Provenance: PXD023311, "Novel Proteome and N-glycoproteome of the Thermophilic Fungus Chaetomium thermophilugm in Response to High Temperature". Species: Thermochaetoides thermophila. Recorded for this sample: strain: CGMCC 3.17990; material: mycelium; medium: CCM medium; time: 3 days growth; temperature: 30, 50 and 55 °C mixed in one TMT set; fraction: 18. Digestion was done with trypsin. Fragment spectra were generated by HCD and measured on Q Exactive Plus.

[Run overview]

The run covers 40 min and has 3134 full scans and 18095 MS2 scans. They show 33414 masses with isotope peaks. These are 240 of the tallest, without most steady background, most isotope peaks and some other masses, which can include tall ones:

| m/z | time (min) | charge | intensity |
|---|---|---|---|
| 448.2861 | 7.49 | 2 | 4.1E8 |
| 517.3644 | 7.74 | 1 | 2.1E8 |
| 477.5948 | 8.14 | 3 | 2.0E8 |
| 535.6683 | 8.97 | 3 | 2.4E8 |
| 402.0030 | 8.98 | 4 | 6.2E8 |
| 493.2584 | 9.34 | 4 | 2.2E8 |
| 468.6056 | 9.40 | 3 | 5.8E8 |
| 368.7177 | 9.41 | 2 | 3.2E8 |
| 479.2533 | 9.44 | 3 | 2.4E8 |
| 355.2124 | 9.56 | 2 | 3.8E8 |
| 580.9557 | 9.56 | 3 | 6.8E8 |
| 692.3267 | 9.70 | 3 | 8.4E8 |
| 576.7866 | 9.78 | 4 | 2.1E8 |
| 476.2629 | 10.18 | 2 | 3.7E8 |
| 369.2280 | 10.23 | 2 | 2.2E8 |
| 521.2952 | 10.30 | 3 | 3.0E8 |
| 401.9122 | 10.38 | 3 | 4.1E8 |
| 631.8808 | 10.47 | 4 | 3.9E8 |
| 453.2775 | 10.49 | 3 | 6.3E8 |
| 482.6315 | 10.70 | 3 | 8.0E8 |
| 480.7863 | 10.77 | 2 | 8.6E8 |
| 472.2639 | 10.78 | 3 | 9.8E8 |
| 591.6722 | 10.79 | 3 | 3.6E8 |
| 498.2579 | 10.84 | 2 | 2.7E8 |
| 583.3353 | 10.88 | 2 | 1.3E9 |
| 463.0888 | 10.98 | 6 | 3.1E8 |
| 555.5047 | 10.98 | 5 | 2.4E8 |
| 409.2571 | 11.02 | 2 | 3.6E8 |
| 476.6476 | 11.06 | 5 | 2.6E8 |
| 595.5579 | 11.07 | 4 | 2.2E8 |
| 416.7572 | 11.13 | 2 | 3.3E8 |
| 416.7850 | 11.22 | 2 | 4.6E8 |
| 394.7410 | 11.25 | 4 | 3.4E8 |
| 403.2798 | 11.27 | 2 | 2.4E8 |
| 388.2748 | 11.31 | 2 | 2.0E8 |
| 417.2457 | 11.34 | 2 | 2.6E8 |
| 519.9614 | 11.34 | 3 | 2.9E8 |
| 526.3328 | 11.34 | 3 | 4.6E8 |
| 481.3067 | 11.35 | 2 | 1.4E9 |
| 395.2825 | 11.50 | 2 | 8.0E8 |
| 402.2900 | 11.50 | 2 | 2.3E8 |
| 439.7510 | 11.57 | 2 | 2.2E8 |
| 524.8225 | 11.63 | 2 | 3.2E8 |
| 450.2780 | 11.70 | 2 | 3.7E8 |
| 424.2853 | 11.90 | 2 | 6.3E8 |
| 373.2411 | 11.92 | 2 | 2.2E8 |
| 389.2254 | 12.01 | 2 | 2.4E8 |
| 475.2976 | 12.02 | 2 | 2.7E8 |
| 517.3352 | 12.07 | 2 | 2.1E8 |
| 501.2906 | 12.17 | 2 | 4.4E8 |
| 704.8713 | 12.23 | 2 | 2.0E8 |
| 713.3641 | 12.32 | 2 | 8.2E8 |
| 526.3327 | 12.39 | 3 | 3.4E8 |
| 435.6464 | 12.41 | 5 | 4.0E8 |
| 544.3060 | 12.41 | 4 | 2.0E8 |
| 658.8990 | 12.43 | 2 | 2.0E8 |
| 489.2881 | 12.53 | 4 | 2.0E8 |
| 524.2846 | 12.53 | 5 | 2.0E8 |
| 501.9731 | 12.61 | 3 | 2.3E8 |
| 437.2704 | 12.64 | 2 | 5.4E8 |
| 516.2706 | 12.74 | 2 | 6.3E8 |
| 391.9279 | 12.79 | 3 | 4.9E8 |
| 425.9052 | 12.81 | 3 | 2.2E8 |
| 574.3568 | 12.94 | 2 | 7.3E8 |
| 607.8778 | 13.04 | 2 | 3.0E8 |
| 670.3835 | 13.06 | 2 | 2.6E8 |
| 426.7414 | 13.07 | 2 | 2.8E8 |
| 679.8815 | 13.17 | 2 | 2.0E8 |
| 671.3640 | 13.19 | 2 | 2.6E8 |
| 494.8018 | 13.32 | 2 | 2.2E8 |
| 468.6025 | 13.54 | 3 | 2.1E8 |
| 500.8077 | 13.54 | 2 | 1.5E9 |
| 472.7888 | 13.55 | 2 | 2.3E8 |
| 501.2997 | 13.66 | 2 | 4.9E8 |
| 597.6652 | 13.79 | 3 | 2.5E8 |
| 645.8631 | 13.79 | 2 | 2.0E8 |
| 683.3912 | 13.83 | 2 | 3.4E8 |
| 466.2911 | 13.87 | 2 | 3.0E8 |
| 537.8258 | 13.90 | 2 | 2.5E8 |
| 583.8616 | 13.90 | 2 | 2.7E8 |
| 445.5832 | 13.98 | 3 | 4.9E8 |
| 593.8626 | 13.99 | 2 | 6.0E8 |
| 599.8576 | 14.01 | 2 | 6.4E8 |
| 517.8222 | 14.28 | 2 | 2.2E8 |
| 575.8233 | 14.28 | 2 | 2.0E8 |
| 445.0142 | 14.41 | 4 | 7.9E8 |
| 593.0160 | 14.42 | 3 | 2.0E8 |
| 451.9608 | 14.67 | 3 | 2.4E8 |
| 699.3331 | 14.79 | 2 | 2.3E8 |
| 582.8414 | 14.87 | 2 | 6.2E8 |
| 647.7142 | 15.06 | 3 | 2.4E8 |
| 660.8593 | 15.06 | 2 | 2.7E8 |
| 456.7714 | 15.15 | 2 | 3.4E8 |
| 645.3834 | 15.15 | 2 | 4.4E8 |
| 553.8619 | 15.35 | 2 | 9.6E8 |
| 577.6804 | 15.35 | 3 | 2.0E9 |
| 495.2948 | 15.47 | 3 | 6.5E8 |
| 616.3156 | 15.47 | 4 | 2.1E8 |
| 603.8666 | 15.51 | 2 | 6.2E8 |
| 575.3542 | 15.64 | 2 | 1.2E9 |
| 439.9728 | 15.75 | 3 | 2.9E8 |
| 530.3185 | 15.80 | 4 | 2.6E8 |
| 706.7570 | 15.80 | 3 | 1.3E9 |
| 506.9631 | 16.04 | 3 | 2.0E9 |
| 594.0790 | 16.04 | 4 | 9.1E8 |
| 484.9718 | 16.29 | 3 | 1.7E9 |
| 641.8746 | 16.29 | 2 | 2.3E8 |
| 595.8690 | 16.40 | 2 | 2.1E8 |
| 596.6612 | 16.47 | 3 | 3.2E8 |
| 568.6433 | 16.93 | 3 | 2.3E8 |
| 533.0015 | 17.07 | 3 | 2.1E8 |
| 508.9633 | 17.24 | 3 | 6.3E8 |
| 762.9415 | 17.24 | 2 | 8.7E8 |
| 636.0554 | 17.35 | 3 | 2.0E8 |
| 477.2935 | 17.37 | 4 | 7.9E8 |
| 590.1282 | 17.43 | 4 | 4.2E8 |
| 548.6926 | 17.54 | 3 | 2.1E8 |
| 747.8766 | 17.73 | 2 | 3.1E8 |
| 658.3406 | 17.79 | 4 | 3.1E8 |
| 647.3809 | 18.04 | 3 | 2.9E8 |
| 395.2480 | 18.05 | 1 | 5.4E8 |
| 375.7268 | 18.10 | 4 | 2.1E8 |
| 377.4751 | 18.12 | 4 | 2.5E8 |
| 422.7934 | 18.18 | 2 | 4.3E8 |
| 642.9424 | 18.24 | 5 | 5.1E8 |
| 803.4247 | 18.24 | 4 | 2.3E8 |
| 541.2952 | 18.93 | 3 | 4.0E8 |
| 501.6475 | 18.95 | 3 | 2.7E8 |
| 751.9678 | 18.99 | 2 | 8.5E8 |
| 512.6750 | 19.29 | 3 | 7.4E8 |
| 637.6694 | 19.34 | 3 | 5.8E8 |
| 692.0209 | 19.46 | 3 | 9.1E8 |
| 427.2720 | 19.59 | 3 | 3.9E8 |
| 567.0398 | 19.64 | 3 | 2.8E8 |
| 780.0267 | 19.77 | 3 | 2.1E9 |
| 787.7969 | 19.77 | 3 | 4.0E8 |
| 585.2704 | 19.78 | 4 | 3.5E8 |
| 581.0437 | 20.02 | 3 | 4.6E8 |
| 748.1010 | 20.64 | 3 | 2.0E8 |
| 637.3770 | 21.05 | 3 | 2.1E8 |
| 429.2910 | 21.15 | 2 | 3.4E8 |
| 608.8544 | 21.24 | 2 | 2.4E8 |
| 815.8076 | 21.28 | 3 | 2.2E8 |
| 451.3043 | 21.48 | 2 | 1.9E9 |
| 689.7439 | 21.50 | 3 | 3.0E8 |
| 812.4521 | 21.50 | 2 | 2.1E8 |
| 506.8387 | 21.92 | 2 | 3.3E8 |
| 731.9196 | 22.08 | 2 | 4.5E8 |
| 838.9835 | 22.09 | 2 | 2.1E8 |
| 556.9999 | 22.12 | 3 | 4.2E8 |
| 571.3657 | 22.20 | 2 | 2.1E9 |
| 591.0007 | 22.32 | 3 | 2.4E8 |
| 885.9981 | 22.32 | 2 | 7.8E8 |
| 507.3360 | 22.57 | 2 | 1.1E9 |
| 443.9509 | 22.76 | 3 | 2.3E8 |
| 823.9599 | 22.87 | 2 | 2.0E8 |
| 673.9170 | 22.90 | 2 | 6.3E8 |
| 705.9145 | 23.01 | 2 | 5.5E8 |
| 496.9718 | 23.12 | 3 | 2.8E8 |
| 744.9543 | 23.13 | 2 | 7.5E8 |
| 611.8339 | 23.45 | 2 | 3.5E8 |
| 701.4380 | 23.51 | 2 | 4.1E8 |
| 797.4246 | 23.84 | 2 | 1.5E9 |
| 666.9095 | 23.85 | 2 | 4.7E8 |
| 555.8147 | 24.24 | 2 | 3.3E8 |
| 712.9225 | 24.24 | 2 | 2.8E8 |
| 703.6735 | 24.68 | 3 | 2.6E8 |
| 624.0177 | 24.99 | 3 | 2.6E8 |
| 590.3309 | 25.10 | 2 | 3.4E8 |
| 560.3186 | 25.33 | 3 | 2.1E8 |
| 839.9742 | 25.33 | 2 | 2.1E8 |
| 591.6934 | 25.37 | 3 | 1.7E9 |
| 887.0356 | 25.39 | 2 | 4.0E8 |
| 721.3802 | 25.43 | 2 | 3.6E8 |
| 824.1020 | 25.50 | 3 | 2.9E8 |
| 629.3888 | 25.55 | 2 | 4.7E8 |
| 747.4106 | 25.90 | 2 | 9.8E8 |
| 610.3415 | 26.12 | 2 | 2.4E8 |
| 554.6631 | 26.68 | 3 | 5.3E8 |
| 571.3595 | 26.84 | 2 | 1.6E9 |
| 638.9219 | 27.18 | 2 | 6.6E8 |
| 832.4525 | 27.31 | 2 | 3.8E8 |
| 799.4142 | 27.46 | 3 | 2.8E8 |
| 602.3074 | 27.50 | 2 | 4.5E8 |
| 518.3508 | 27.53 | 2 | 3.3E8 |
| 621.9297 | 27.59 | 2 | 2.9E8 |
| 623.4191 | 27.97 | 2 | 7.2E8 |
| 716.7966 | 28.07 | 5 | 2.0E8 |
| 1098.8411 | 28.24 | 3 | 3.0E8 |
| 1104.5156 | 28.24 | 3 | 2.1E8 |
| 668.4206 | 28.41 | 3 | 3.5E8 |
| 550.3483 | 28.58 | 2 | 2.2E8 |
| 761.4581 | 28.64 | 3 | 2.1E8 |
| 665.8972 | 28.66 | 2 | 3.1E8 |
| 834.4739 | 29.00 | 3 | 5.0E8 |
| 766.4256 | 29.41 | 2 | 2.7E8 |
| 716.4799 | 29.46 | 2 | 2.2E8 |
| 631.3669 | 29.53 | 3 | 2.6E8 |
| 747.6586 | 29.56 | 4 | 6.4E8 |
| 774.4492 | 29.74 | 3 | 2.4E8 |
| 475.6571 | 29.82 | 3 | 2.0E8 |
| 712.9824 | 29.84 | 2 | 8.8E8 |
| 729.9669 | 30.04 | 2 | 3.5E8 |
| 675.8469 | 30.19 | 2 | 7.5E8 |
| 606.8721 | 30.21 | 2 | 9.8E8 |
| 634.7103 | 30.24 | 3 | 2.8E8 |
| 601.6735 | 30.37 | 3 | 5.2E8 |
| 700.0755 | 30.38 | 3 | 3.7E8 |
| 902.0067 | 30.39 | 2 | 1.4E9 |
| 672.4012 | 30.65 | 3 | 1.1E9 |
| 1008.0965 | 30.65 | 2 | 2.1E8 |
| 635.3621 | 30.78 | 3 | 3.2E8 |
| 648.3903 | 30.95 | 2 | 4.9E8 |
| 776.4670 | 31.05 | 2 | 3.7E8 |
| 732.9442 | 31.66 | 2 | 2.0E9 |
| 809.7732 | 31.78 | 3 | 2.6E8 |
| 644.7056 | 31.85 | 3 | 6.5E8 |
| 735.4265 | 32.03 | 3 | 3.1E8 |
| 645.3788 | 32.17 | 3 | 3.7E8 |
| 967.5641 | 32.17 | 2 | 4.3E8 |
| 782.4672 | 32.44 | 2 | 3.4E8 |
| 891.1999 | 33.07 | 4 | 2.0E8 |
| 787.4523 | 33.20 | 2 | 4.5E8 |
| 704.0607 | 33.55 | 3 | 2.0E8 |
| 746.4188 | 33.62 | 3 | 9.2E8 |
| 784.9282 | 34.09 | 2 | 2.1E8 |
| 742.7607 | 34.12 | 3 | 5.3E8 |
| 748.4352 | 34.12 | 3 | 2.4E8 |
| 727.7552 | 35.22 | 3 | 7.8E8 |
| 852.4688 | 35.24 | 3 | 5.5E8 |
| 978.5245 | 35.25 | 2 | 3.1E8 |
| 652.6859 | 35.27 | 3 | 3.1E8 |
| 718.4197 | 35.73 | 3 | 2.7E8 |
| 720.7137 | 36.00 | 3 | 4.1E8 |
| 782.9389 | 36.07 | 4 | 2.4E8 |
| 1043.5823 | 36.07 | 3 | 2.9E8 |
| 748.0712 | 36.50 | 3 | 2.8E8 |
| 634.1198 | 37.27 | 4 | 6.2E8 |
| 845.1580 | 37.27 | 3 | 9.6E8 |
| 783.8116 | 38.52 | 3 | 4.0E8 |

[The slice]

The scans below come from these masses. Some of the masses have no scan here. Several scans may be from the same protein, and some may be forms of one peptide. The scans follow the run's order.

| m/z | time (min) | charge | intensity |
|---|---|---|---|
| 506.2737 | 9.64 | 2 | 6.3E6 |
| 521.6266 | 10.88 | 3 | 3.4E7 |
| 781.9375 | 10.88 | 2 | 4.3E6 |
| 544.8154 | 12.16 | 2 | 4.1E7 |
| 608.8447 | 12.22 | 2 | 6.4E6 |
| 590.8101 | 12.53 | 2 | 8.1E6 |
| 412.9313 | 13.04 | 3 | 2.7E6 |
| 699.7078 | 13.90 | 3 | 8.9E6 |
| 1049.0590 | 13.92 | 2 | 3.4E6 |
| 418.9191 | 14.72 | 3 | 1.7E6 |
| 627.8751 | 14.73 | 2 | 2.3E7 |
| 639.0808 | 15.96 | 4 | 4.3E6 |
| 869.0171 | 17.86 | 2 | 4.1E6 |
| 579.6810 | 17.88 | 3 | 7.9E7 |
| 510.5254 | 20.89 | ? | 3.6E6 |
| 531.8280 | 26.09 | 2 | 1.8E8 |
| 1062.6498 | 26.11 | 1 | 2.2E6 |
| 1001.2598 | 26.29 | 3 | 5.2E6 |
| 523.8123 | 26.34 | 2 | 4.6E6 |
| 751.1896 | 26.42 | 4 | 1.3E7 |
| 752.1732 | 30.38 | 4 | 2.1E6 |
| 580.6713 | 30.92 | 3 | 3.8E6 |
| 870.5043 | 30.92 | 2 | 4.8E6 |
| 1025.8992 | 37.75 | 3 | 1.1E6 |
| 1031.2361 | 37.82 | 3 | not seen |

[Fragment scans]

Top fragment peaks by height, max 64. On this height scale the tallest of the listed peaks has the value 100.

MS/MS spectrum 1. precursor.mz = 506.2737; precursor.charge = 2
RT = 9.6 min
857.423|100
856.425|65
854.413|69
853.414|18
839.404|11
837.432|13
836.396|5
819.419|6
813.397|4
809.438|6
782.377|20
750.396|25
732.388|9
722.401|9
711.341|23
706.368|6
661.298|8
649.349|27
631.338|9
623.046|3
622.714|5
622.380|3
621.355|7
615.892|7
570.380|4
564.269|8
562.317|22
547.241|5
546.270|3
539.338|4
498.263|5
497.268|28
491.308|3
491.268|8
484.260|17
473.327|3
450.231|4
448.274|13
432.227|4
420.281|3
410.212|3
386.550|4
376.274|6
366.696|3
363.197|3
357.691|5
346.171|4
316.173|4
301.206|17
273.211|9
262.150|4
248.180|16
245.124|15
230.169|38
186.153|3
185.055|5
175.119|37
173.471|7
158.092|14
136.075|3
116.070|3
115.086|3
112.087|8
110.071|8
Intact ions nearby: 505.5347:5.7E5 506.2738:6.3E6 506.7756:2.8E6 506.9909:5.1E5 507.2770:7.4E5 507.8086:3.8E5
Peak assignments:
cleaved tag 230.169
y1 175.119
precursor-H2O 2+ 497.268
b4 649.349
b5 750.396
y6 711.341
b3 562.317
b1 301.206
y2-NH3 245.124
y1-NH3 158.092
b6 837.432
b2 448.274
b5-H2O 732.388
a1 273.211
b4-H2O 631.338
a5 722.401
y5 564.269
immonium R-NH3 112.087
a4 621.355
a6 809.438
b6-H2O 819.419
y5-NH3 547.241
y2 262.150
y3-NH3 346.171
y4 450.231
y3 363.197
a2 420.281
Proposed sequence: [TMT6plex]-AFNSTSR, very high
From: 3-hydroxy-3-methylglutaryl coenzyme A reductase (CTHT_0055290, G0SBZ0, Chaetomium thermophilum)

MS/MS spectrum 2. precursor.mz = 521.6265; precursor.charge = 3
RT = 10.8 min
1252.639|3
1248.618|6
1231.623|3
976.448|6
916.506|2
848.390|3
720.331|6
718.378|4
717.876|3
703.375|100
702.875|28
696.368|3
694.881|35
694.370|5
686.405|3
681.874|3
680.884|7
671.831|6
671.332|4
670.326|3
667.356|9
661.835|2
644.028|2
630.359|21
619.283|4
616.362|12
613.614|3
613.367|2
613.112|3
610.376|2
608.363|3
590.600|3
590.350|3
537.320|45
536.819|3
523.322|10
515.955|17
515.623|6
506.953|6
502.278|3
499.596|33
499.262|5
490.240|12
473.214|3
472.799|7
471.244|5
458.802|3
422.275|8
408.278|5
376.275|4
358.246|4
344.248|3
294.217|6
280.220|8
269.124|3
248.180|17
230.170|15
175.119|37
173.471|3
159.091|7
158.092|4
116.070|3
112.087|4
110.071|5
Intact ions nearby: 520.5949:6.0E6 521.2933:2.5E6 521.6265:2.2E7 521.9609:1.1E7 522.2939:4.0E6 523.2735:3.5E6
Peak assignments:
b5 2+ 537.320
y1 175.119
b7 2+ 694.881
b6 2+ 630.359
precursor-NH3 3+ 515.955
cleaved tag 230.170
y3 490.240
b3 2+ 422.275
immonium W 159.091
b4 2+ 472.799
y5 720.331
precursor-H2O 3+ 515.623
y7 976.448
b1 2+ 294.217
b2 2+ 358.246
y1-NH3 158.092
y4 619.283
immonium R-NH3 112.087
y6 848.390
y3-NH3 473.214
Proposed sequence: [TMT6plex]-K[TMT6plex]QQTEWER, very high
From: Putative mitochondrion protein (CTHT_0058180, G0SCR7, Chaetomium thermophilum)

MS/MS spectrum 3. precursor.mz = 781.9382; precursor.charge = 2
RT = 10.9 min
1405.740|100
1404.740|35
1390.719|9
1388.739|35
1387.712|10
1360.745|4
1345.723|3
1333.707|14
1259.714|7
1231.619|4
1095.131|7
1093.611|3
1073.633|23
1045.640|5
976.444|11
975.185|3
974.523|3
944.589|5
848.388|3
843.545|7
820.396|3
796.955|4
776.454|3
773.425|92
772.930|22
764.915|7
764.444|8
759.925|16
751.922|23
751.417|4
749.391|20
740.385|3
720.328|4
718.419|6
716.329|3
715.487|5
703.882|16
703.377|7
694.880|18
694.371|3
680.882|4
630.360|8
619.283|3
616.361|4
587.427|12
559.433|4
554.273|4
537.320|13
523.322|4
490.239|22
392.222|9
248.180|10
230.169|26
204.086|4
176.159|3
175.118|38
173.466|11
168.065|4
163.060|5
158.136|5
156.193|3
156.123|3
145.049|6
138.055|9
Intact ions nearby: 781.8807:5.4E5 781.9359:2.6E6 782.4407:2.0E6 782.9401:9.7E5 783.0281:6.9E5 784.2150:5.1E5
The same neutral mass as scan 2, at another charge and at about the same time. Shared peaks include that scan's b6 2+, b7 2+, y1, y3, y4, y5, y6 and y7.
Peak assignments:
precursor-NH3 2+ 773.425
y1 175.118
cleaved tag 230.169
b5 1073.633
precursor-H2O 2+ 772.930
y3 490.239
b7 2+ 694.880
b5 2+ 537.320
b1 587.427
y7 976.444
b6 2+ 630.360
b6 1259.714
b3 843.545
b2 715.487
a5 1045.640
b4 944.589
a1 559.433
y5 720.328
y6 848.388
y4 619.283
Proposed sequence: [TMT6plex]-K[TMT6plex]QQTEWER, very high
From: Putative mitochondrion protein (CTHT_0058180, G0SCR7, Chaetomium thermophilum)

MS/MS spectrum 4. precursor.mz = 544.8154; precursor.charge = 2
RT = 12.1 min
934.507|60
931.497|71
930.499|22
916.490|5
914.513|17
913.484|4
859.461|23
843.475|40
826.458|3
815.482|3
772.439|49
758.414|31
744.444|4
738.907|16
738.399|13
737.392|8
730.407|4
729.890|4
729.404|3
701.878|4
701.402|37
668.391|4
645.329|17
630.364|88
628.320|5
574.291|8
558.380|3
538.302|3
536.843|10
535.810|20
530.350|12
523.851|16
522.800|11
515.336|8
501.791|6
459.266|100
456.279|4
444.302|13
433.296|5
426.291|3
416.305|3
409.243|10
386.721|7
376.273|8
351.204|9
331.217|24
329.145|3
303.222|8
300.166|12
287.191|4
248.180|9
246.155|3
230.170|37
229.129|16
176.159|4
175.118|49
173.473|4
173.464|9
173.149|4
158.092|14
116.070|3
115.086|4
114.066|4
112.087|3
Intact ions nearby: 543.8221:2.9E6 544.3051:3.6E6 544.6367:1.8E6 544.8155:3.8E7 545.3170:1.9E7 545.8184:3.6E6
Peak assignments:
y5 459.266
b4 630.364
b6 772.439
y1 175.118
b7 843.475
cleaved tag 230.170
b5 701.402
y8 758.414
b1 331.217
precursor-H2O 2+ 535.810
y7 645.329
b8 914.513
y2-NH3 229.129
y1-NH3 158.092
b2 444.302
y3-NH3 300.166
b3 515.336
y6 574.291
a1 303.222
a6 744.444
immonium R-NH3 112.087
y2 246.155
a2 416.305
a7 815.482
b2-H2O 426.291
internal-ADAA 329.145
Proposed sequence: [TMT6plex]-TIADAAAAR, very high
From: Putative myosin I binding protein (CTHT_0037770, G0S869, Chaetomium thermophilum)

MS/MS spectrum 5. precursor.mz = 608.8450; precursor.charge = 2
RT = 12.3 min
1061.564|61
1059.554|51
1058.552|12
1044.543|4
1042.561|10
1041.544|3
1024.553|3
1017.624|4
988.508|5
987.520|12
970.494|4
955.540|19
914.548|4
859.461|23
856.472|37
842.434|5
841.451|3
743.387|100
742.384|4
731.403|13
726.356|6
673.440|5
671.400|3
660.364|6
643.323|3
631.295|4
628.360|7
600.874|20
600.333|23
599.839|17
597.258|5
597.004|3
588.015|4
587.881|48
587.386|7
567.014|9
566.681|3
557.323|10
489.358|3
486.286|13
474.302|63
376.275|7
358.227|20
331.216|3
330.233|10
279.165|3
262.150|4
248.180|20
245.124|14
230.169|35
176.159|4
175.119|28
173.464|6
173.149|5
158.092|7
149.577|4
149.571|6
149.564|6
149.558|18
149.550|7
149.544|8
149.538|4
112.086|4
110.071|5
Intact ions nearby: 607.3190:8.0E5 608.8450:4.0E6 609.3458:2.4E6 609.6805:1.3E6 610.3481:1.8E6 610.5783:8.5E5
Peak assignments:
b5 743.387
y4 474.302
b6 856.472
cleaved tag 230.169
y1 175.119
precursor-NH3 2+ 600.333
y8 859.461
b1 358.227
b7 955.540
precursor-H2O 2+ 599.839
y2-NH3 245.124
y7 731.403
b2 486.286
b3 557.323
b8 1042.561
a1 330.233
b4 628.360
y1-NH3 158.092
y6 660.364
b5-NH3 726.356
y8-NH3 842.434
y2 262.150
immonium R-NH3 112.086
y8-H2O 841.451
b8-H2O 1024.553
Proposed sequence: [TMT6plex]-QQAADLVSR, very high
From: TOG domain-containing protein (CTHT_0003510, G0RZM7, Chaetomium thermophilum)

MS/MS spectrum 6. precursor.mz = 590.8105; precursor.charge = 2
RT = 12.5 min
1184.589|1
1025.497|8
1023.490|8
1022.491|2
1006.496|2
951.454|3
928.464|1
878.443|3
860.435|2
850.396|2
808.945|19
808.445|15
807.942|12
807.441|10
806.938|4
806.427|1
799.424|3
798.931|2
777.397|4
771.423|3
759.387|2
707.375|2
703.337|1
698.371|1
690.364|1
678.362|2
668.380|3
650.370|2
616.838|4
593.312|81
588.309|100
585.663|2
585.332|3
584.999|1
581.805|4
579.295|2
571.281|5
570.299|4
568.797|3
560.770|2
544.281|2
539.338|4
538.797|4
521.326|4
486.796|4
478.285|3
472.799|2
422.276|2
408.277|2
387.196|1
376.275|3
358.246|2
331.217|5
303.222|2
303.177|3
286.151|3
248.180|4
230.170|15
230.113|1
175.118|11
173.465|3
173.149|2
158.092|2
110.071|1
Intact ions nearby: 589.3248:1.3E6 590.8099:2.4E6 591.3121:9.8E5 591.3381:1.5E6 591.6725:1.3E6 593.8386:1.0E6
Peak assignments:
y5 588.309
b3 593.312
cleaved tag 230.170
y1 175.118
y5-NH3 571.281
b1 331.217
b5 777.397
precursor-H2O 2+ 581.805
y5-H2O 570.299
b2 478.285
b6 878.443
y2-NH3 286.151
y2 303.177
y7 850.396
b7 1006.496
a1 303.222
b6-H2O 860.435
y1-NH3 158.092
b5-H2O 759.387
b4 690.364
y6 703.337
internal-TQ 230.113
y3-NH3 387.196
Proposed sequence: [TMT6plex]-TFDPSTQR, very high
From: TOG domain-containing protein (CTHT_0003510, G0RZM7, Chaetomium thermophilum)

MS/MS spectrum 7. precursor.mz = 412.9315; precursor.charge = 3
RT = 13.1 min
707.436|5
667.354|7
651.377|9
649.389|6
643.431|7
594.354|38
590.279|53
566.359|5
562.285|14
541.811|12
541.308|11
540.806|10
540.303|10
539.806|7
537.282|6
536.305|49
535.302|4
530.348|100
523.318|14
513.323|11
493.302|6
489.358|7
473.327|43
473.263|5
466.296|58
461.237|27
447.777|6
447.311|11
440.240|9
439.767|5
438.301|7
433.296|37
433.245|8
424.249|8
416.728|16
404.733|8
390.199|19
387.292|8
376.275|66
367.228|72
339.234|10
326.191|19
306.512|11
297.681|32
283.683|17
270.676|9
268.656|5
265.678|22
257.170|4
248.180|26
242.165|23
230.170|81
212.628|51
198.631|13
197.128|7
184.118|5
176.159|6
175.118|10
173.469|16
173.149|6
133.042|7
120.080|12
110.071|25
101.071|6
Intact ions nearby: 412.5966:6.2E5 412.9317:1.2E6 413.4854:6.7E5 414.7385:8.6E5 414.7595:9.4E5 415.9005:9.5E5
Peak assignments: no ion series assigned
Proposed sequence: not identified

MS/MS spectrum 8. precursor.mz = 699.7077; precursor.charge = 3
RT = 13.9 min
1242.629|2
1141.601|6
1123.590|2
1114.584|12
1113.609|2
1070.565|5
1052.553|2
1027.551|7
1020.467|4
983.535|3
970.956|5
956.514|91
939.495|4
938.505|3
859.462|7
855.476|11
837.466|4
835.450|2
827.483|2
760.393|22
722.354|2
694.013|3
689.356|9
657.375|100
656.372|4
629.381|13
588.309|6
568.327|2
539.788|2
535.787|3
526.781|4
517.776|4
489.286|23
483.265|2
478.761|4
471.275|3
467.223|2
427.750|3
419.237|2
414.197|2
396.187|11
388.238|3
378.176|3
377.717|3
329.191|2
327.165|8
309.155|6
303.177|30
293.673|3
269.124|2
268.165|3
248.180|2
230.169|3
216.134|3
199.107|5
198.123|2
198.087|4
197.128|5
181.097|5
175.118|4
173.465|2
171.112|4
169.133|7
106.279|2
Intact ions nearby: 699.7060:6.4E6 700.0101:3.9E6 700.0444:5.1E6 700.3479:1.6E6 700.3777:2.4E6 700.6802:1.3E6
Peak assignments:
b5 657.375
y9 956.514
y2 303.177
b3 489.286
y7 760.393
a5 629.381
y11 1114.584
b7 855.476
y6 689.356
internal-PTQ 327.165
y10 1027.551
internal-PV-CO 169.133
y8 859.462
y5 588.309
internal-PTQ-H2O 309.155
b10 1141.601
internal-TP-H2O 181.097
b9 1070.565
internal-PV 197.128
internal-TP 199.107
y9-NH3 939.495
internal-VA 171.112
y1 175.118
y9 2+ 478.761
b7-H2O 837.466
b8 983.535
b2 388.238
b3-H2O 471.275
internal-APV 268.165
cleaved tag 230.169
y9-H2O 938.505
internal-PTQS 414.197
b9-H2O 1052.553
a10 1113.609
b10-H2O 1123.590
b4-H2O 568.327
a7 827.483
Proposed sequence: [TMT6plex]-SATPAPTQSAPVATGIDQR, very high
From: 3-hydroxy-3-methylglutaryl coenzyme A reductase (CTHT_0055290, G0SBZ0, Chaetomium thermophilum)

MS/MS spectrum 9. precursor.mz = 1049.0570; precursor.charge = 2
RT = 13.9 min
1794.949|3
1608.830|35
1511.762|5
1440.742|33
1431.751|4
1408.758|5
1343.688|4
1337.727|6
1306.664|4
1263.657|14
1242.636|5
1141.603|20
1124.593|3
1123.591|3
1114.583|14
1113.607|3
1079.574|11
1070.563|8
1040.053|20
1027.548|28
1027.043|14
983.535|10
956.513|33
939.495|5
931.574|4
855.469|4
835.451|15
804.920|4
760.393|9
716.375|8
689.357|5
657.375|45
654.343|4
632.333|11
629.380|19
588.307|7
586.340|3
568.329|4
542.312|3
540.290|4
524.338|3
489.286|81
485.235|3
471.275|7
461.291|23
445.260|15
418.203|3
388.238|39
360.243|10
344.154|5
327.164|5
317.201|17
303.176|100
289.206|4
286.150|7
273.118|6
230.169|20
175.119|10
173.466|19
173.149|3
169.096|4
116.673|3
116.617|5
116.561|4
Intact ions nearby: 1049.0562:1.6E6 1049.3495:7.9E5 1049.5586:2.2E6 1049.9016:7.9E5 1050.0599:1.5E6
The same neutral mass as scan 8, in a different charge state and at about the same time. Shared peaks include that scan's y1, y2, y5, y6, y7, y9, y10 and y11.
Peak assignments:
y2 303.176
b3 489.286
b5 657.375
b2 388.238
y16 1608.830
y14 1440.742
y9 956.513
y10 1027.548
a3 461.291
precursor-H2O 2+ 1040.053
cleaved tag 230.169
b10 1141.603
a5 629.380
b1 317.201
y11 1114.583
a2 360.243
b8 983.535
y1 175.119
y7 760.393
b9 1070.563
y2-NH3 286.150
b3-H2O 471.275
y5 588.307
b12 1337.727
y6 689.357
y9-NH3 939.495
y12 1242.636
b13 1408.758
internal-PTQ 327.164
b4-H2O 568.329
y16 2+ 804.920
y13 1343.688
b7 855.469
a1 289.206
internal-PA 169.096
b10-H2O isotope 1124.593
b10-H2O 1123.591
internal-PTQSA 485.235
b17 1794.949
b4 586.340
y3 418.203
a10 1113.607
Proposed sequence: [TMT6plex]-SATPAPTQSAPVATGIDQR, very high
From: 3-hydroxy-3-methylglutaryl coenzyme A reductase (CTHT_0055290, G0SBZ0, Chaetomium thermophilum)

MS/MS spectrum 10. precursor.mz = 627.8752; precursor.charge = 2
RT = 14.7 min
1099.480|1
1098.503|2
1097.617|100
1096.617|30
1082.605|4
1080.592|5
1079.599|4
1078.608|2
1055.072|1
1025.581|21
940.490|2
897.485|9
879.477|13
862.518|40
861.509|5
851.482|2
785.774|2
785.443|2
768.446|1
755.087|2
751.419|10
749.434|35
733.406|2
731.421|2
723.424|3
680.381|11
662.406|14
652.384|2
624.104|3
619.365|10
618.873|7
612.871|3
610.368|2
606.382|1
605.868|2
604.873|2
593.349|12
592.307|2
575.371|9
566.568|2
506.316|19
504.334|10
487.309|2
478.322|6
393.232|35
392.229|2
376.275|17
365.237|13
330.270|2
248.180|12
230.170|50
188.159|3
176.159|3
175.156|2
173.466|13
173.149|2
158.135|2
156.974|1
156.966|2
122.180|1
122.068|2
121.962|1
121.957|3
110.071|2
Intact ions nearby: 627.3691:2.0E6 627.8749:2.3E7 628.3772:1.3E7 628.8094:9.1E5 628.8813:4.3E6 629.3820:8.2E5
Peak assignments:
cleaved tag 230.170
y6 862.518
b1 393.232
y5 749.434
b2 506.316
y1 376.275
y4 662.406
b6 879.477
a1 365.237
b3 593.349
b4 680.381
y2 504.334
b5 751.419
precursor-NH3 2+ 619.365
y3 575.371
precursor-H2O 2+ 618.873
a2 478.322
a5 723.424
b5-H2O 733.406
a6 851.482
a4 652.384
y2-NH3 487.309
y5-H2O 731.421
Proposed sequence: [TMT6plex]-YLSSAQK[TMT6plex], very high
From: Putative mitochondrion protein (CTHT_0058180, G0SCR7, Chaetomium thermophilum)

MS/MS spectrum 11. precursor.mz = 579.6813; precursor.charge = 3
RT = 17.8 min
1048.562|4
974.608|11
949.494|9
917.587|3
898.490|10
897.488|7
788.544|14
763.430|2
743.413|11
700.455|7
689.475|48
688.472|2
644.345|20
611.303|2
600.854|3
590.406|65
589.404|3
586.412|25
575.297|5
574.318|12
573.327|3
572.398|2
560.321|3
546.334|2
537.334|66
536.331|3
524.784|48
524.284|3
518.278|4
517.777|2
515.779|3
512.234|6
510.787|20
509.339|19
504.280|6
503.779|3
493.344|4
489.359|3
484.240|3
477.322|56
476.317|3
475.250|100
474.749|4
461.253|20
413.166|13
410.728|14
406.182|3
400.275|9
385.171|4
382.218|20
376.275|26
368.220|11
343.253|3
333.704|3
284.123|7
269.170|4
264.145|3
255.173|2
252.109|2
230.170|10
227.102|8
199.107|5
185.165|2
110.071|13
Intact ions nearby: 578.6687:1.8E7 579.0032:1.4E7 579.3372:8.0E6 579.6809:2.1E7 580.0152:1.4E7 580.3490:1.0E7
Peak assignments:
b7 2+ 475.250
b3 537.334
y3 590.406
y2 477.322
y4 689.475
b8 2+ 524.784
y1 376.275
b5 2+ 382.218
a3 509.339
y5 788.544
b6 2+ 410.728
internal-PEGE 413.166
immonium H 110.071
b9 2+ 574.318
y7 974.608
cleaved tag 230.170
b2 400.275
b7 949.494
internal-PE 227.102
internal-PEG 284.123
internal-PEGEV 512.234
internal-PE-CO 199.107
b3 2+ 269.170
b8 1048.562
y9 2+ 600.854
b1 343.253
b8-H2O 2+ 515.779
y6 917.587
internal-PEGEVV 611.303
b5 763.430
y3-H2O 572.398
Proposed sequence: [TMT6plex]-LGHPEGEVVLTK[TMT6plex], very high
From: L-lactate dehydrogenase (cytochrome) (CTHT_0032370, G0S561, Chaetomium thermophilum)
Likely interfering peptide: [TMT6plex]-GELDVPGHNPLK[TMT6plex] [z=3] - y2 489.359, y3 586.412, b4 644.345, y4 700.455, b5 743.413, b7 897.488

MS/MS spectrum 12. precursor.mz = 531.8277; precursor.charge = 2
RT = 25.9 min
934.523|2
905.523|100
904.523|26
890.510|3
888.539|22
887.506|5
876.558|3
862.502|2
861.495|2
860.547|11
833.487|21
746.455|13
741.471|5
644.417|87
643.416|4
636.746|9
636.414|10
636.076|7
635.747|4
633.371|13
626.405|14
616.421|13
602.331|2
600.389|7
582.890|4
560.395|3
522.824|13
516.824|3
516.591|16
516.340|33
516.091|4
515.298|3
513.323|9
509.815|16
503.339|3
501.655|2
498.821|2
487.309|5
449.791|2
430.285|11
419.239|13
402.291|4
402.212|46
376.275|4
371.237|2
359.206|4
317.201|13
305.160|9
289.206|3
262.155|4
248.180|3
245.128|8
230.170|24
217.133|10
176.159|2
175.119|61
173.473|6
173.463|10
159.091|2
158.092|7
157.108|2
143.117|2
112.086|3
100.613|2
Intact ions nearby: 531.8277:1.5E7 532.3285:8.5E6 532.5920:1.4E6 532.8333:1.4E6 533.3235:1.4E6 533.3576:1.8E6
Peak assignments:
b4 644.417
y1 175.119
y3-NH3 402.212
cleaved tag 230.170
b6 888.539
b4-H2O 626.405
precursor-H2O 2+ 522.824
y6 746.455
y5 633.371
b1 317.201
y3 419.239
a4 616.421
b2 430.285
a6 860.547
internal-PF-CO 217.133
b3-H2O 513.323
y2-NH3 305.160
internal-PF 245.128
y1-NH3 158.092
b5 741.471
a2 402.291
a3 503.339
a1 289.206
immonium R-NH3 112.086
y4-NH3 515.298
y1-H2O 157.108
Proposed sequence: [TMT6plex]-SLTLPFR, high
From: Putative mitochondrion protein (CTHT_0058180, G0SCR7, Chaetomium thermophilum)

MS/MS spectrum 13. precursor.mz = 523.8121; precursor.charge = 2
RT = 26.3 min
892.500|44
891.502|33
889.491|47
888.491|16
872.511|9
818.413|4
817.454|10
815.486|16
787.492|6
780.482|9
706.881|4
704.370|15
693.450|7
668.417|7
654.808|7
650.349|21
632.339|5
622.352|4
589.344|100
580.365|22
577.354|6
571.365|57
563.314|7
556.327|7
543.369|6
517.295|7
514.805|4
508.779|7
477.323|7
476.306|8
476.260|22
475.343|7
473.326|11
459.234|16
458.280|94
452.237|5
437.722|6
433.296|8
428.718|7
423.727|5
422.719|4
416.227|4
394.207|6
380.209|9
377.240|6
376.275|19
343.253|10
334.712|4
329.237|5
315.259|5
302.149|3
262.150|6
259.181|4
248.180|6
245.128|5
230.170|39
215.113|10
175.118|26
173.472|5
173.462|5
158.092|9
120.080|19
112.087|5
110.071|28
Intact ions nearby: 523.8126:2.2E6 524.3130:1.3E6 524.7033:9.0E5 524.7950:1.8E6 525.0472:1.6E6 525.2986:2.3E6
Peak assignments:
y5 589.344
b2 458.280
b3 571.365
cleaved tag 230.170
y1 175.118
y4 476.260
immonium F 120.080
y4-NH3 459.234
b5 815.486
y6 704.370
y2-NH3 215.113
b1 343.253
b6 872.511
y1-NH3 158.092
b4 668.417
a5 787.492
a3 543.369
immonium R-NH3 112.087
a1 315.259
internal-PF 245.128
precursor-H2O 2+ 514.805
internal-PFG 302.149
Proposed sequence: [TMT6plex]-LDIPFGR, very high
From: Uncharacterized protein (CTHT_0010220, G0S0J3, Chaetomium thermophilum)

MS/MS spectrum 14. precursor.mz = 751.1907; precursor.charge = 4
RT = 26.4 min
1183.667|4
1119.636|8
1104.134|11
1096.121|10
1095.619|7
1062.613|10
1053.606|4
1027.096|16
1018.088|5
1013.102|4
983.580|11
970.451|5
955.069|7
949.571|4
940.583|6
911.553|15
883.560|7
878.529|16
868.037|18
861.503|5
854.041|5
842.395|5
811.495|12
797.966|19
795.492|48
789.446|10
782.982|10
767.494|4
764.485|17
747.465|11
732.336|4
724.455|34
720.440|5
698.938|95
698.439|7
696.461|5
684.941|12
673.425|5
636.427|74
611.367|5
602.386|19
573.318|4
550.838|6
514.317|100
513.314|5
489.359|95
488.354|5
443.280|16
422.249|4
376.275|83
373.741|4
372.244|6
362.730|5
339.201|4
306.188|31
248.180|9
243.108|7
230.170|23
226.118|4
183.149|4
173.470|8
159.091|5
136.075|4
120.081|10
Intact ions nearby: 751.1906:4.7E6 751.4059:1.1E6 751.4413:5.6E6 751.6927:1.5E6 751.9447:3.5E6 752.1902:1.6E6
Peak assignments:
b4 514.317
b10 2+ 698.938
y2 489.359
y1 376.275
y3 636.427
b7 795.492
b6 724.455
cleaved tag 230.170
internal-PFK[TMT6plex] 602.386
b14 2+ 868.037
y4 764.485
b3 443.280
y5 878.529
b18 2+ 1027.096
b15 2+ 911.553
b13 2+ 811.495
b11 2+ 747.465
y17 2+ 1104.134
b17 2+ 983.580
y17-NH3 2+ isotope 1096.121
b12 2+ 782.982
immonium F 120.081
b19 2+ 1062.613
b20 2+ 1119.636
b16 2+ 955.069
internal-PIAPFK[TMT6plex] 883.560
internal-NQ 243.108
y17-NH3 2+ 1095.619
b2 372.244
a6 696.461
b5 611.367
y5-NH3 861.503
internal-APFK[TMT6plex] 673.425
b18-H2O 2+ 1018.088
a7 767.494
y6 949.571
internal-PAG 226.118
b19-H2O 2+ 1053.606
b21 2+ 1183.667
internal-PAGL 339.201
Proposed sequence: [TMT6plex]-AAAAPIAPFK[TMT6plex]PAGLSSGSANQFIK[TMT6plex], very high
From: Putative myosin I binding protein (CTHT_0037770, G0S869, Chaetomium thermophilum)

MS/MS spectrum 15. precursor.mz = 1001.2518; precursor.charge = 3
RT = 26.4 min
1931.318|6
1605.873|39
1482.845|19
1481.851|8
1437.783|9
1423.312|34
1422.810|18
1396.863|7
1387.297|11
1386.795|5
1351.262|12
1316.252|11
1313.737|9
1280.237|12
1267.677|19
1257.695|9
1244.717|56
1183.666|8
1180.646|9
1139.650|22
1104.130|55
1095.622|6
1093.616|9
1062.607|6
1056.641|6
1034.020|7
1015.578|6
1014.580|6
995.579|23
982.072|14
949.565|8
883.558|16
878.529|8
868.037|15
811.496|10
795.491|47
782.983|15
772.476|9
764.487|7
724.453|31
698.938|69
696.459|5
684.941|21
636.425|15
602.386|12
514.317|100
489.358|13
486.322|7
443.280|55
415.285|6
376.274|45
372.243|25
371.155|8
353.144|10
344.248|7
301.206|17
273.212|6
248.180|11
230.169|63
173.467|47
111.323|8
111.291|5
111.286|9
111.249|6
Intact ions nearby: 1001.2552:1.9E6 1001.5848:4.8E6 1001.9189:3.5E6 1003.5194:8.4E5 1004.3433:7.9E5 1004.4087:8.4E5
Same neutral mass as scan 14, at another charge and at about the same time. Recurring here: that scan's b21 2+, y1, y2, y3, y4, y5, y6 and y17 2+.
Peak assignments:
b4 514.317
b10 2+ 698.938
cleaved tag 230.169
y20 2+ 1244.717
b3 443.280
y17 2+ 1104.130
b7 795.491
y1 376.274
y14 1605.873
b6 724.453
b2 372.243
precursor-NH3 3+ 995.579
y18 2+ 1139.650
y10 1267.677
b1 301.206
internal-PIAPFK[TMT6plex] 883.558
b12 2+ 782.983
b14 2+ 868.037
y3 636.425
y15 2+ 982.072
y2 489.358
internal-PFK[TMT6plex] 602.386
y21 2+ 1280.237
y23 2+ 1351.262
b13 2+ 811.496
y12 1437.783
y9 1180.646
b23 2+ 1313.737
y8 1093.616
b21 2+ 1183.666
y5 878.529
y6 949.565
y4 764.487
a4 486.322
b10 1396.863
a2 344.248
a1 273.212
y17-NH3 2+ 1095.622
b19 2+ 1062.607
a3 415.285
a6 696.459
Proposed sequence: [TMT6plex]-AAAAPIAPFK[TMT6plex]PAGLSSGSANQFIK[TMT6plex], very high
From: Putative myosin I binding protein (CTHT_0037770, G0S869, Chaetomium thermophilum)

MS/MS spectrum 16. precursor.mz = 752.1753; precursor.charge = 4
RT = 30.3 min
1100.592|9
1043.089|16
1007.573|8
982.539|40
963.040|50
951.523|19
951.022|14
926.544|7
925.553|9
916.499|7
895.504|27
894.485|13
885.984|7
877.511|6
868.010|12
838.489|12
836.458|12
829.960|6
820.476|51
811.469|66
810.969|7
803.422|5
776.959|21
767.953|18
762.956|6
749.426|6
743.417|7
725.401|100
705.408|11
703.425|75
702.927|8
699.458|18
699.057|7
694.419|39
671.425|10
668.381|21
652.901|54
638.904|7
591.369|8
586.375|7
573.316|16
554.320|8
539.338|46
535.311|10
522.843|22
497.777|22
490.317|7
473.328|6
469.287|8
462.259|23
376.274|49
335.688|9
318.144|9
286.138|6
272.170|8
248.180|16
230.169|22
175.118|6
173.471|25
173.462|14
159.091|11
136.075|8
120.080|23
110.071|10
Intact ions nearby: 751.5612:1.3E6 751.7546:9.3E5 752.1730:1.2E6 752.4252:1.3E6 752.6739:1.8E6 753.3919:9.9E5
Peak assignments:
y4 725.401
b9 2+ 703.425
b11-H2O 2+ 811.469
b8 2+ 652.901
b11 2+ 820.476
b14 2+ 963.040
y1 376.274
y2 539.338
y7 982.539
b9-H2O 2+ 694.419
y6 895.504
immonium F 120.080
cleaved tag 230.169
b6 2+ 522.843
y3 668.381
b10 2+ 776.959
b10-H2O 2+ 767.953
y5 838.489
b12-H2O 2+ 868.010
internal-GPY 318.144
immonium Y 136.075
internal-IGD 286.138
Proposed sequence: [TMT6plex]-K[TMT6plex]VTVTGPYTFSIGDVSGLGEYK[TMT6plex], very high
From: peptidylprolyl isomerase (CTHT_0030680, G0S447, Chaetomium thermophilum)

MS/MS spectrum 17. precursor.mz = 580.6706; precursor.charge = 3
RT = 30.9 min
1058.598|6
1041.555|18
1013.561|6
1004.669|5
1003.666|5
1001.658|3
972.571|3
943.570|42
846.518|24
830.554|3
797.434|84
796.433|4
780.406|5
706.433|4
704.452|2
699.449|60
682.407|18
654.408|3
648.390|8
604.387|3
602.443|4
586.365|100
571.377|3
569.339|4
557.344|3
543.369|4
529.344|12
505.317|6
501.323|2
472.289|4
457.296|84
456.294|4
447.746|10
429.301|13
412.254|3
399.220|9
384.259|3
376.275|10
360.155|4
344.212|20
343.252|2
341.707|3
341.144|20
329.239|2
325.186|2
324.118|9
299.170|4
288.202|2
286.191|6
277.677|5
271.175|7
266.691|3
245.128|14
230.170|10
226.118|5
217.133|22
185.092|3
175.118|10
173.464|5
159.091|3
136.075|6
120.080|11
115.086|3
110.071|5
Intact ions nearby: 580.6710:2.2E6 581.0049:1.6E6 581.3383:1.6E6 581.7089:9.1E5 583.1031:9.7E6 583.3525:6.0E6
Peak assignments:
y6 586.365
b2 457.296
b5 797.434
y7 699.449
y9 943.570
y8 846.518
internal-PF-CO 217.133
internal-PQD 341.144
b1 344.212
b7 1041.555
b4 682.407
internal-PF 245.128
a2 429.301
y5 529.344
immonium F 120.080
cleaved tag 230.170
y1 175.118
y2-NH3 271.175
a7 1013.561
y10 1058.598
b5-NH3 780.406
internal-PQ 226.118
internal-DPF 360.155
internal-IGAG 299.170
y9 2+ 472.289
y6-NH3 569.339
y3-NH3 384.259
a4 654.408
y2 288.202
Proposed sequence: [TMT6plex]-NLPQDPFIGAGLIR, very high
From: Uncharacterized protein (CTHT_0010220, G0S0J3, Chaetomium thermophilum)

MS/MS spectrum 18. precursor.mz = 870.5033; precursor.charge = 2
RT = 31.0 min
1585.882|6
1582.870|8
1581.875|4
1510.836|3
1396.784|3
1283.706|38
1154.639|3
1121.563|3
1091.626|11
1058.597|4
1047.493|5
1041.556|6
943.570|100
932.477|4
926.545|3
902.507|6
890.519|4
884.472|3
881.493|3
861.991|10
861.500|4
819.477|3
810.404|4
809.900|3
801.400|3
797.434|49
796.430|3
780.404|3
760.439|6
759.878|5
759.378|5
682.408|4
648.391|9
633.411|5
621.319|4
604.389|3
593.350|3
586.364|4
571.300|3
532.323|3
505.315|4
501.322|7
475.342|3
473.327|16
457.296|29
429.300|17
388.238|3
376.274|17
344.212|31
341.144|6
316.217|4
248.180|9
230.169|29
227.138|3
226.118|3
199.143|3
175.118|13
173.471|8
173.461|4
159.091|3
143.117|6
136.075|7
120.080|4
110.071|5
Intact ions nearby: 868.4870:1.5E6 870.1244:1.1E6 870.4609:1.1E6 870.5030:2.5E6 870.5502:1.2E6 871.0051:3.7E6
Same neutral mass as scan 17, at another charge and at about the same time. Recurring here: scan 17's b2, b4, b5, b7, y1, y6, y9 and y10.
Peak assignments:
y9 943.570
b5 797.434
y12 1283.706
b1 344.212
b2 457.296
cleaved tag 230.169
a2 429.300
y1 175.118
precursor-NH3 2+ 861.991
internal-PQD 341.144
b7 1041.556
y10 1058.597
precursor-H2O 2+ 861.500
a1 316.217
immonium F 120.080
y6 586.364
b4 682.408
y13 1396.784
internal-PQ 226.118
b5-NH3 780.404
b8 1154.639
y9-NH3 926.545
Proposed sequence: [TMT6plex]-NLPQDPFIGAGLIR, very high
From: Uncharacterized protein (CTHT_0010220, G0S0J3, Chaetomium thermophilum)
Likely interfering peptide: [TMT6plex]-TGIFPLNYVEK[TMT6plex] [z=2] - y1 376.274, b2 388.238, b3 501.322, y2 505.315, y3 604.389, b4 648.391, y5 881.493, y7 1091.626

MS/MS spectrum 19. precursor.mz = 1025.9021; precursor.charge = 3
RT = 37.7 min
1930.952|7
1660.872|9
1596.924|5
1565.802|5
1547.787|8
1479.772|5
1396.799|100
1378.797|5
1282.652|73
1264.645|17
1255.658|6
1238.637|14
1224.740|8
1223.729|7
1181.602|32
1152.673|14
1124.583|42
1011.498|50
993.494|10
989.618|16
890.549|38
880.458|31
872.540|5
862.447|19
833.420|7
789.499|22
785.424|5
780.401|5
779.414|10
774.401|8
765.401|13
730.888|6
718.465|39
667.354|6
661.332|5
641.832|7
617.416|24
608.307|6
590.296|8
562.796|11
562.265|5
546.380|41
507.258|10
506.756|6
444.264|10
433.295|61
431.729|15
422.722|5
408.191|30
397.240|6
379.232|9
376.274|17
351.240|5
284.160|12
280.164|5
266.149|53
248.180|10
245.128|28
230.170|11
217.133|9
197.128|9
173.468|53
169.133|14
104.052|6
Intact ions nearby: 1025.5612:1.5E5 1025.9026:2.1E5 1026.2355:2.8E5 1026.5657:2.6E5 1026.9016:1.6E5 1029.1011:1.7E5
Peak assignments:
y11 1396.799
b10 1282.652
y2 433.295
internal-PVS-H2O 266.149
b7 1011.498
b8 1124.583
y3 546.380
y5 718.465
y7 890.549
b9 1181.602
b6 880.458
internal-PFY 408.191
internal-PF 245.128
y4 617.416
y6 789.499
b6-H2O 862.447
b10-H2O 1264.645
y1 376.274
y8 989.618
internal-PV-CO 169.133
y9 1152.673
internal-PVS 284.160
cleaved tag 230.170
b2 444.264
b5 779.414
internal-PFYV 507.258
b7-H2O 993.494
internal-PV 197.128
b14-H2O 1660.872
internal-PF-CO 217.133
b13-H2O 1547.787
internal-PFYVT 608.307
immonium M 104.052
internal-PVSI 397.240
b13 1565.802
y13 1596.924
y11-H2O 1378.797
y7-H2O 872.540
Proposed sequence: [TMT6plex]-VDFSTTMLGTPVSIPFYVTATALGK[TMT6plex] with an M+1 precursor, very high
From: L-lactate dehydrogenase (cytochrome) (CTHT_0032370, G0S561, Chaetomium thermophilum)

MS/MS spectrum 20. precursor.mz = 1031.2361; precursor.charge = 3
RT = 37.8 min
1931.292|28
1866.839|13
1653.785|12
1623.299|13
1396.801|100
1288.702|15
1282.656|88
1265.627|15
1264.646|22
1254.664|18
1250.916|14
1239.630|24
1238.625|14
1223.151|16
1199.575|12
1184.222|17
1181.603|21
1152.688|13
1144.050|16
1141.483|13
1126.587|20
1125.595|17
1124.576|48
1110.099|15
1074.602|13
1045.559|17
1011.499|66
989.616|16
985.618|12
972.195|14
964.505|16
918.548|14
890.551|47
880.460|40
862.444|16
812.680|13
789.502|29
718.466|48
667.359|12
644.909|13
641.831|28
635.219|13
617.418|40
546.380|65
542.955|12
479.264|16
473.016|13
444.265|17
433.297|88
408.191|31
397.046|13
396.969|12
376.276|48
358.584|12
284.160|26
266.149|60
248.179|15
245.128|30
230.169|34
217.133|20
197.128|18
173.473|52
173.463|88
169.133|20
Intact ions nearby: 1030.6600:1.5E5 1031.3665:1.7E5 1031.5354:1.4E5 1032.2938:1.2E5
Peak assignments:
y11 1396.801
y2 433.297
b10 1282.656
b7 1011.499
y3 546.380
y1 376.276
b8 1124.576
y5 718.466
y7 890.551
b6 880.460
y4 617.418
cleaved tag 230.169
internal-PFY 408.191
internal-PF 245.128
y6 789.502
b10-H2O 1264.646
b9 1181.603
internal-PF-CO 217.133
a10 1254.664
b2 444.265
b6-H2O 862.444
y8 989.616
y9 1152.688
Proposed sequence: [TMT6plex]-VDFSTTMLGTP[Oxidation]VSIPFYVTATALGK[TMT6plex] with an M+1 precursor, very high
From: L-lactate dehydrogenase (cytochrome) (CTHT_0032370, G0S561, Chaetomium thermophilum)

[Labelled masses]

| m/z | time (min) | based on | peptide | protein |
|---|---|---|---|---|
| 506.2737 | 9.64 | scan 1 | [TMT6plex]-AFNSTSR | 3-hydroxy-3-methylglutaryl coenzyme A reductase (G0SBZ0) |
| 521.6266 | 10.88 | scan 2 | [TMT6plex]-K[TMT6plex]QQTEWER | Putative mitochondrion protein (G0SCR7) |
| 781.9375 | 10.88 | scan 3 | [TMT6plex]-K[TMT6plex]QQTEWER | Putative mitochondrion protein (G0SCR7) |
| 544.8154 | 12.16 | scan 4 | [TMT6plex]-TIADAAAAR | Putative myosin I binding protein (G0S869) |
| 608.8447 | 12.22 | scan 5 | [TMT6plex]-QQAADLVSR | TOG domain-containing protein (G0RZM7) |
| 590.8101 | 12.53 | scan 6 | [TMT6plex]-TFDPSTQR | TOG domain-containing protein (G0RZM7) |
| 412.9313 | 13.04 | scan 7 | unassigned | - |
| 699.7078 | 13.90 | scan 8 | [TMT6plex]-SATPAPTQSAPVATGIDQR | 3-hydroxy-3-methylglutaryl coenzyme A reductase (G0SBZ0) |
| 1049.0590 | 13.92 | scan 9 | [TMT6plex]-SATPAPTQSAPVATGIDQR | 3-hydroxy-3-methylglutaryl coenzyme A reductase (G0SBZ0) |
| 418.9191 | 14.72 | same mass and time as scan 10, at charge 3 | [TMT6plex]-YLSSAQK[TMT6plex] | Putative mitochondrion protein (G0SCR7) |
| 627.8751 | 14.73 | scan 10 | [TMT6plex]-YLSSAQK[TMT6plex] | Putative mitochondrion protein (G0SCR7) |
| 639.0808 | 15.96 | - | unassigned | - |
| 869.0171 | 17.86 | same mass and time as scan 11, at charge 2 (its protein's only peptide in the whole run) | [TMT6plex]-LGHPEGEVVLTK[TMT6plex] | L-lactate dehydrogenase (cytochrome) (G0S561) (rests on one peptide) |
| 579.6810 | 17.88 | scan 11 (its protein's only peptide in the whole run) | [TMT6plex]-LGHPEGEVVLTK[TMT6plex] | L-lactate dehydrogenase (cytochrome) (G0S561) (rests on one peptide) |
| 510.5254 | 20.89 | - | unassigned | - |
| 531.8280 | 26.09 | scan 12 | [TMT6plex]-SLTLPFR | Putative mitochondrion protein (G0SCR7) |
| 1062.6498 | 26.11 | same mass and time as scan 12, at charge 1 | [TMT6plex]-SLTLPFR | Putative mitochondrion protein (G0SCR7) |
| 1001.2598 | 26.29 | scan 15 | [TMT6plex]-AAAAPIAPFK[TMT6plex]PAGLSSGSANQFIK[TMT6plex] | Putative myosin I binding protein (G0S869) |
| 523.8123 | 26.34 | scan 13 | [TMT6plex]-LDIPFGR | Uncharacterized protein (G0S0J3) |
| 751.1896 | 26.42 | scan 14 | [TMT6plex]-AAAAPIAPFK[TMT6plex]PAGLSSGSANQFIK[TMT6plex] | Putative myosin I binding protein (G0S869) |
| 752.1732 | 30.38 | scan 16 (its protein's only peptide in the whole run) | [TMT6plex]-K[TMT6plex]VTVTGPYTFSIGDVSGLGEYK[TMT6plex] | peptidylprolyl isomerase (G0S447) (rests on one peptide) |
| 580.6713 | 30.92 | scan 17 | [TMT6plex]-NLPQDPFIGAGLIR | Uncharacterized protein (G0S0J3) |
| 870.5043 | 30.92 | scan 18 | [TMT6plex]-NLPQDPFIGAGLIR | Uncharacterized protein (G0S0J3) |
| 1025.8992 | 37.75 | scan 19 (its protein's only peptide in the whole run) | [TMT6plex]-VDFSTTMLGTPVSIPFYVTATALGK[TMT6plex] with an M+1 precursor | L-lactate dehydrogenase (cytochrome) (G0S561) (rests on one peptide) |
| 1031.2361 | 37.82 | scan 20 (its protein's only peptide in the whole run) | [TMT6plex]-VDFSTTMLGTP[Oxidation]VSIPFYVTATALGK[TMT6plex] with an M+1 precursor | L-lactate dehydrogenase (cytochrome) (G0S561) (rests on one peptide) |

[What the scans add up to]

- Scans 1, 8 and 9: 2 peptides of 3-hydroxy-3-methylglutaryl coenzyme A reductase (CTHT_0055290, G0SBZ0, Chaetomium thermophilum). These scans cover residues 890-896 and 1145-1163 of its 1175 residues.
- Scans 2, 3, 10 and 12: 3 peptides of Putative mitochondrion protein (CTHT_0058180, G0SCR7, Chaetomium thermophilum). These scans cover residues 47-53, 100-107 and 140-146 of its 240 residues.
- Scans 4, 14 and 15: 2 peptides of Putative myosin I binding protein (CTHT_0037770, G0S869, Chaetomium thermophilum). These scans cover residues 213-236 and 1056-1064 of its 1215 residues.
- Scans 5 and 6: 2 peptides of TOG domain-containing protein (CTHT_0003510, G0RZM7, Chaetomium thermophilum). These scans cover residues 28-35 and 852-860 of its 1204 residues.
- Scans 11, 19 and 20: 2 peptides of L-lactate dehydrogenase (cytochrome) (CTHT_0032370, G0S561, Chaetomium thermophilum). These scans cover residues 164-200 of its 498 residues.
- Scans 13, 17 and 18: 2 peptides of Uncharacterized protein (CTHT_0010220, G0S0J3, Chaetomium thermophilum). These scans cover residues 583-596 and 738-744 of its 882 residues.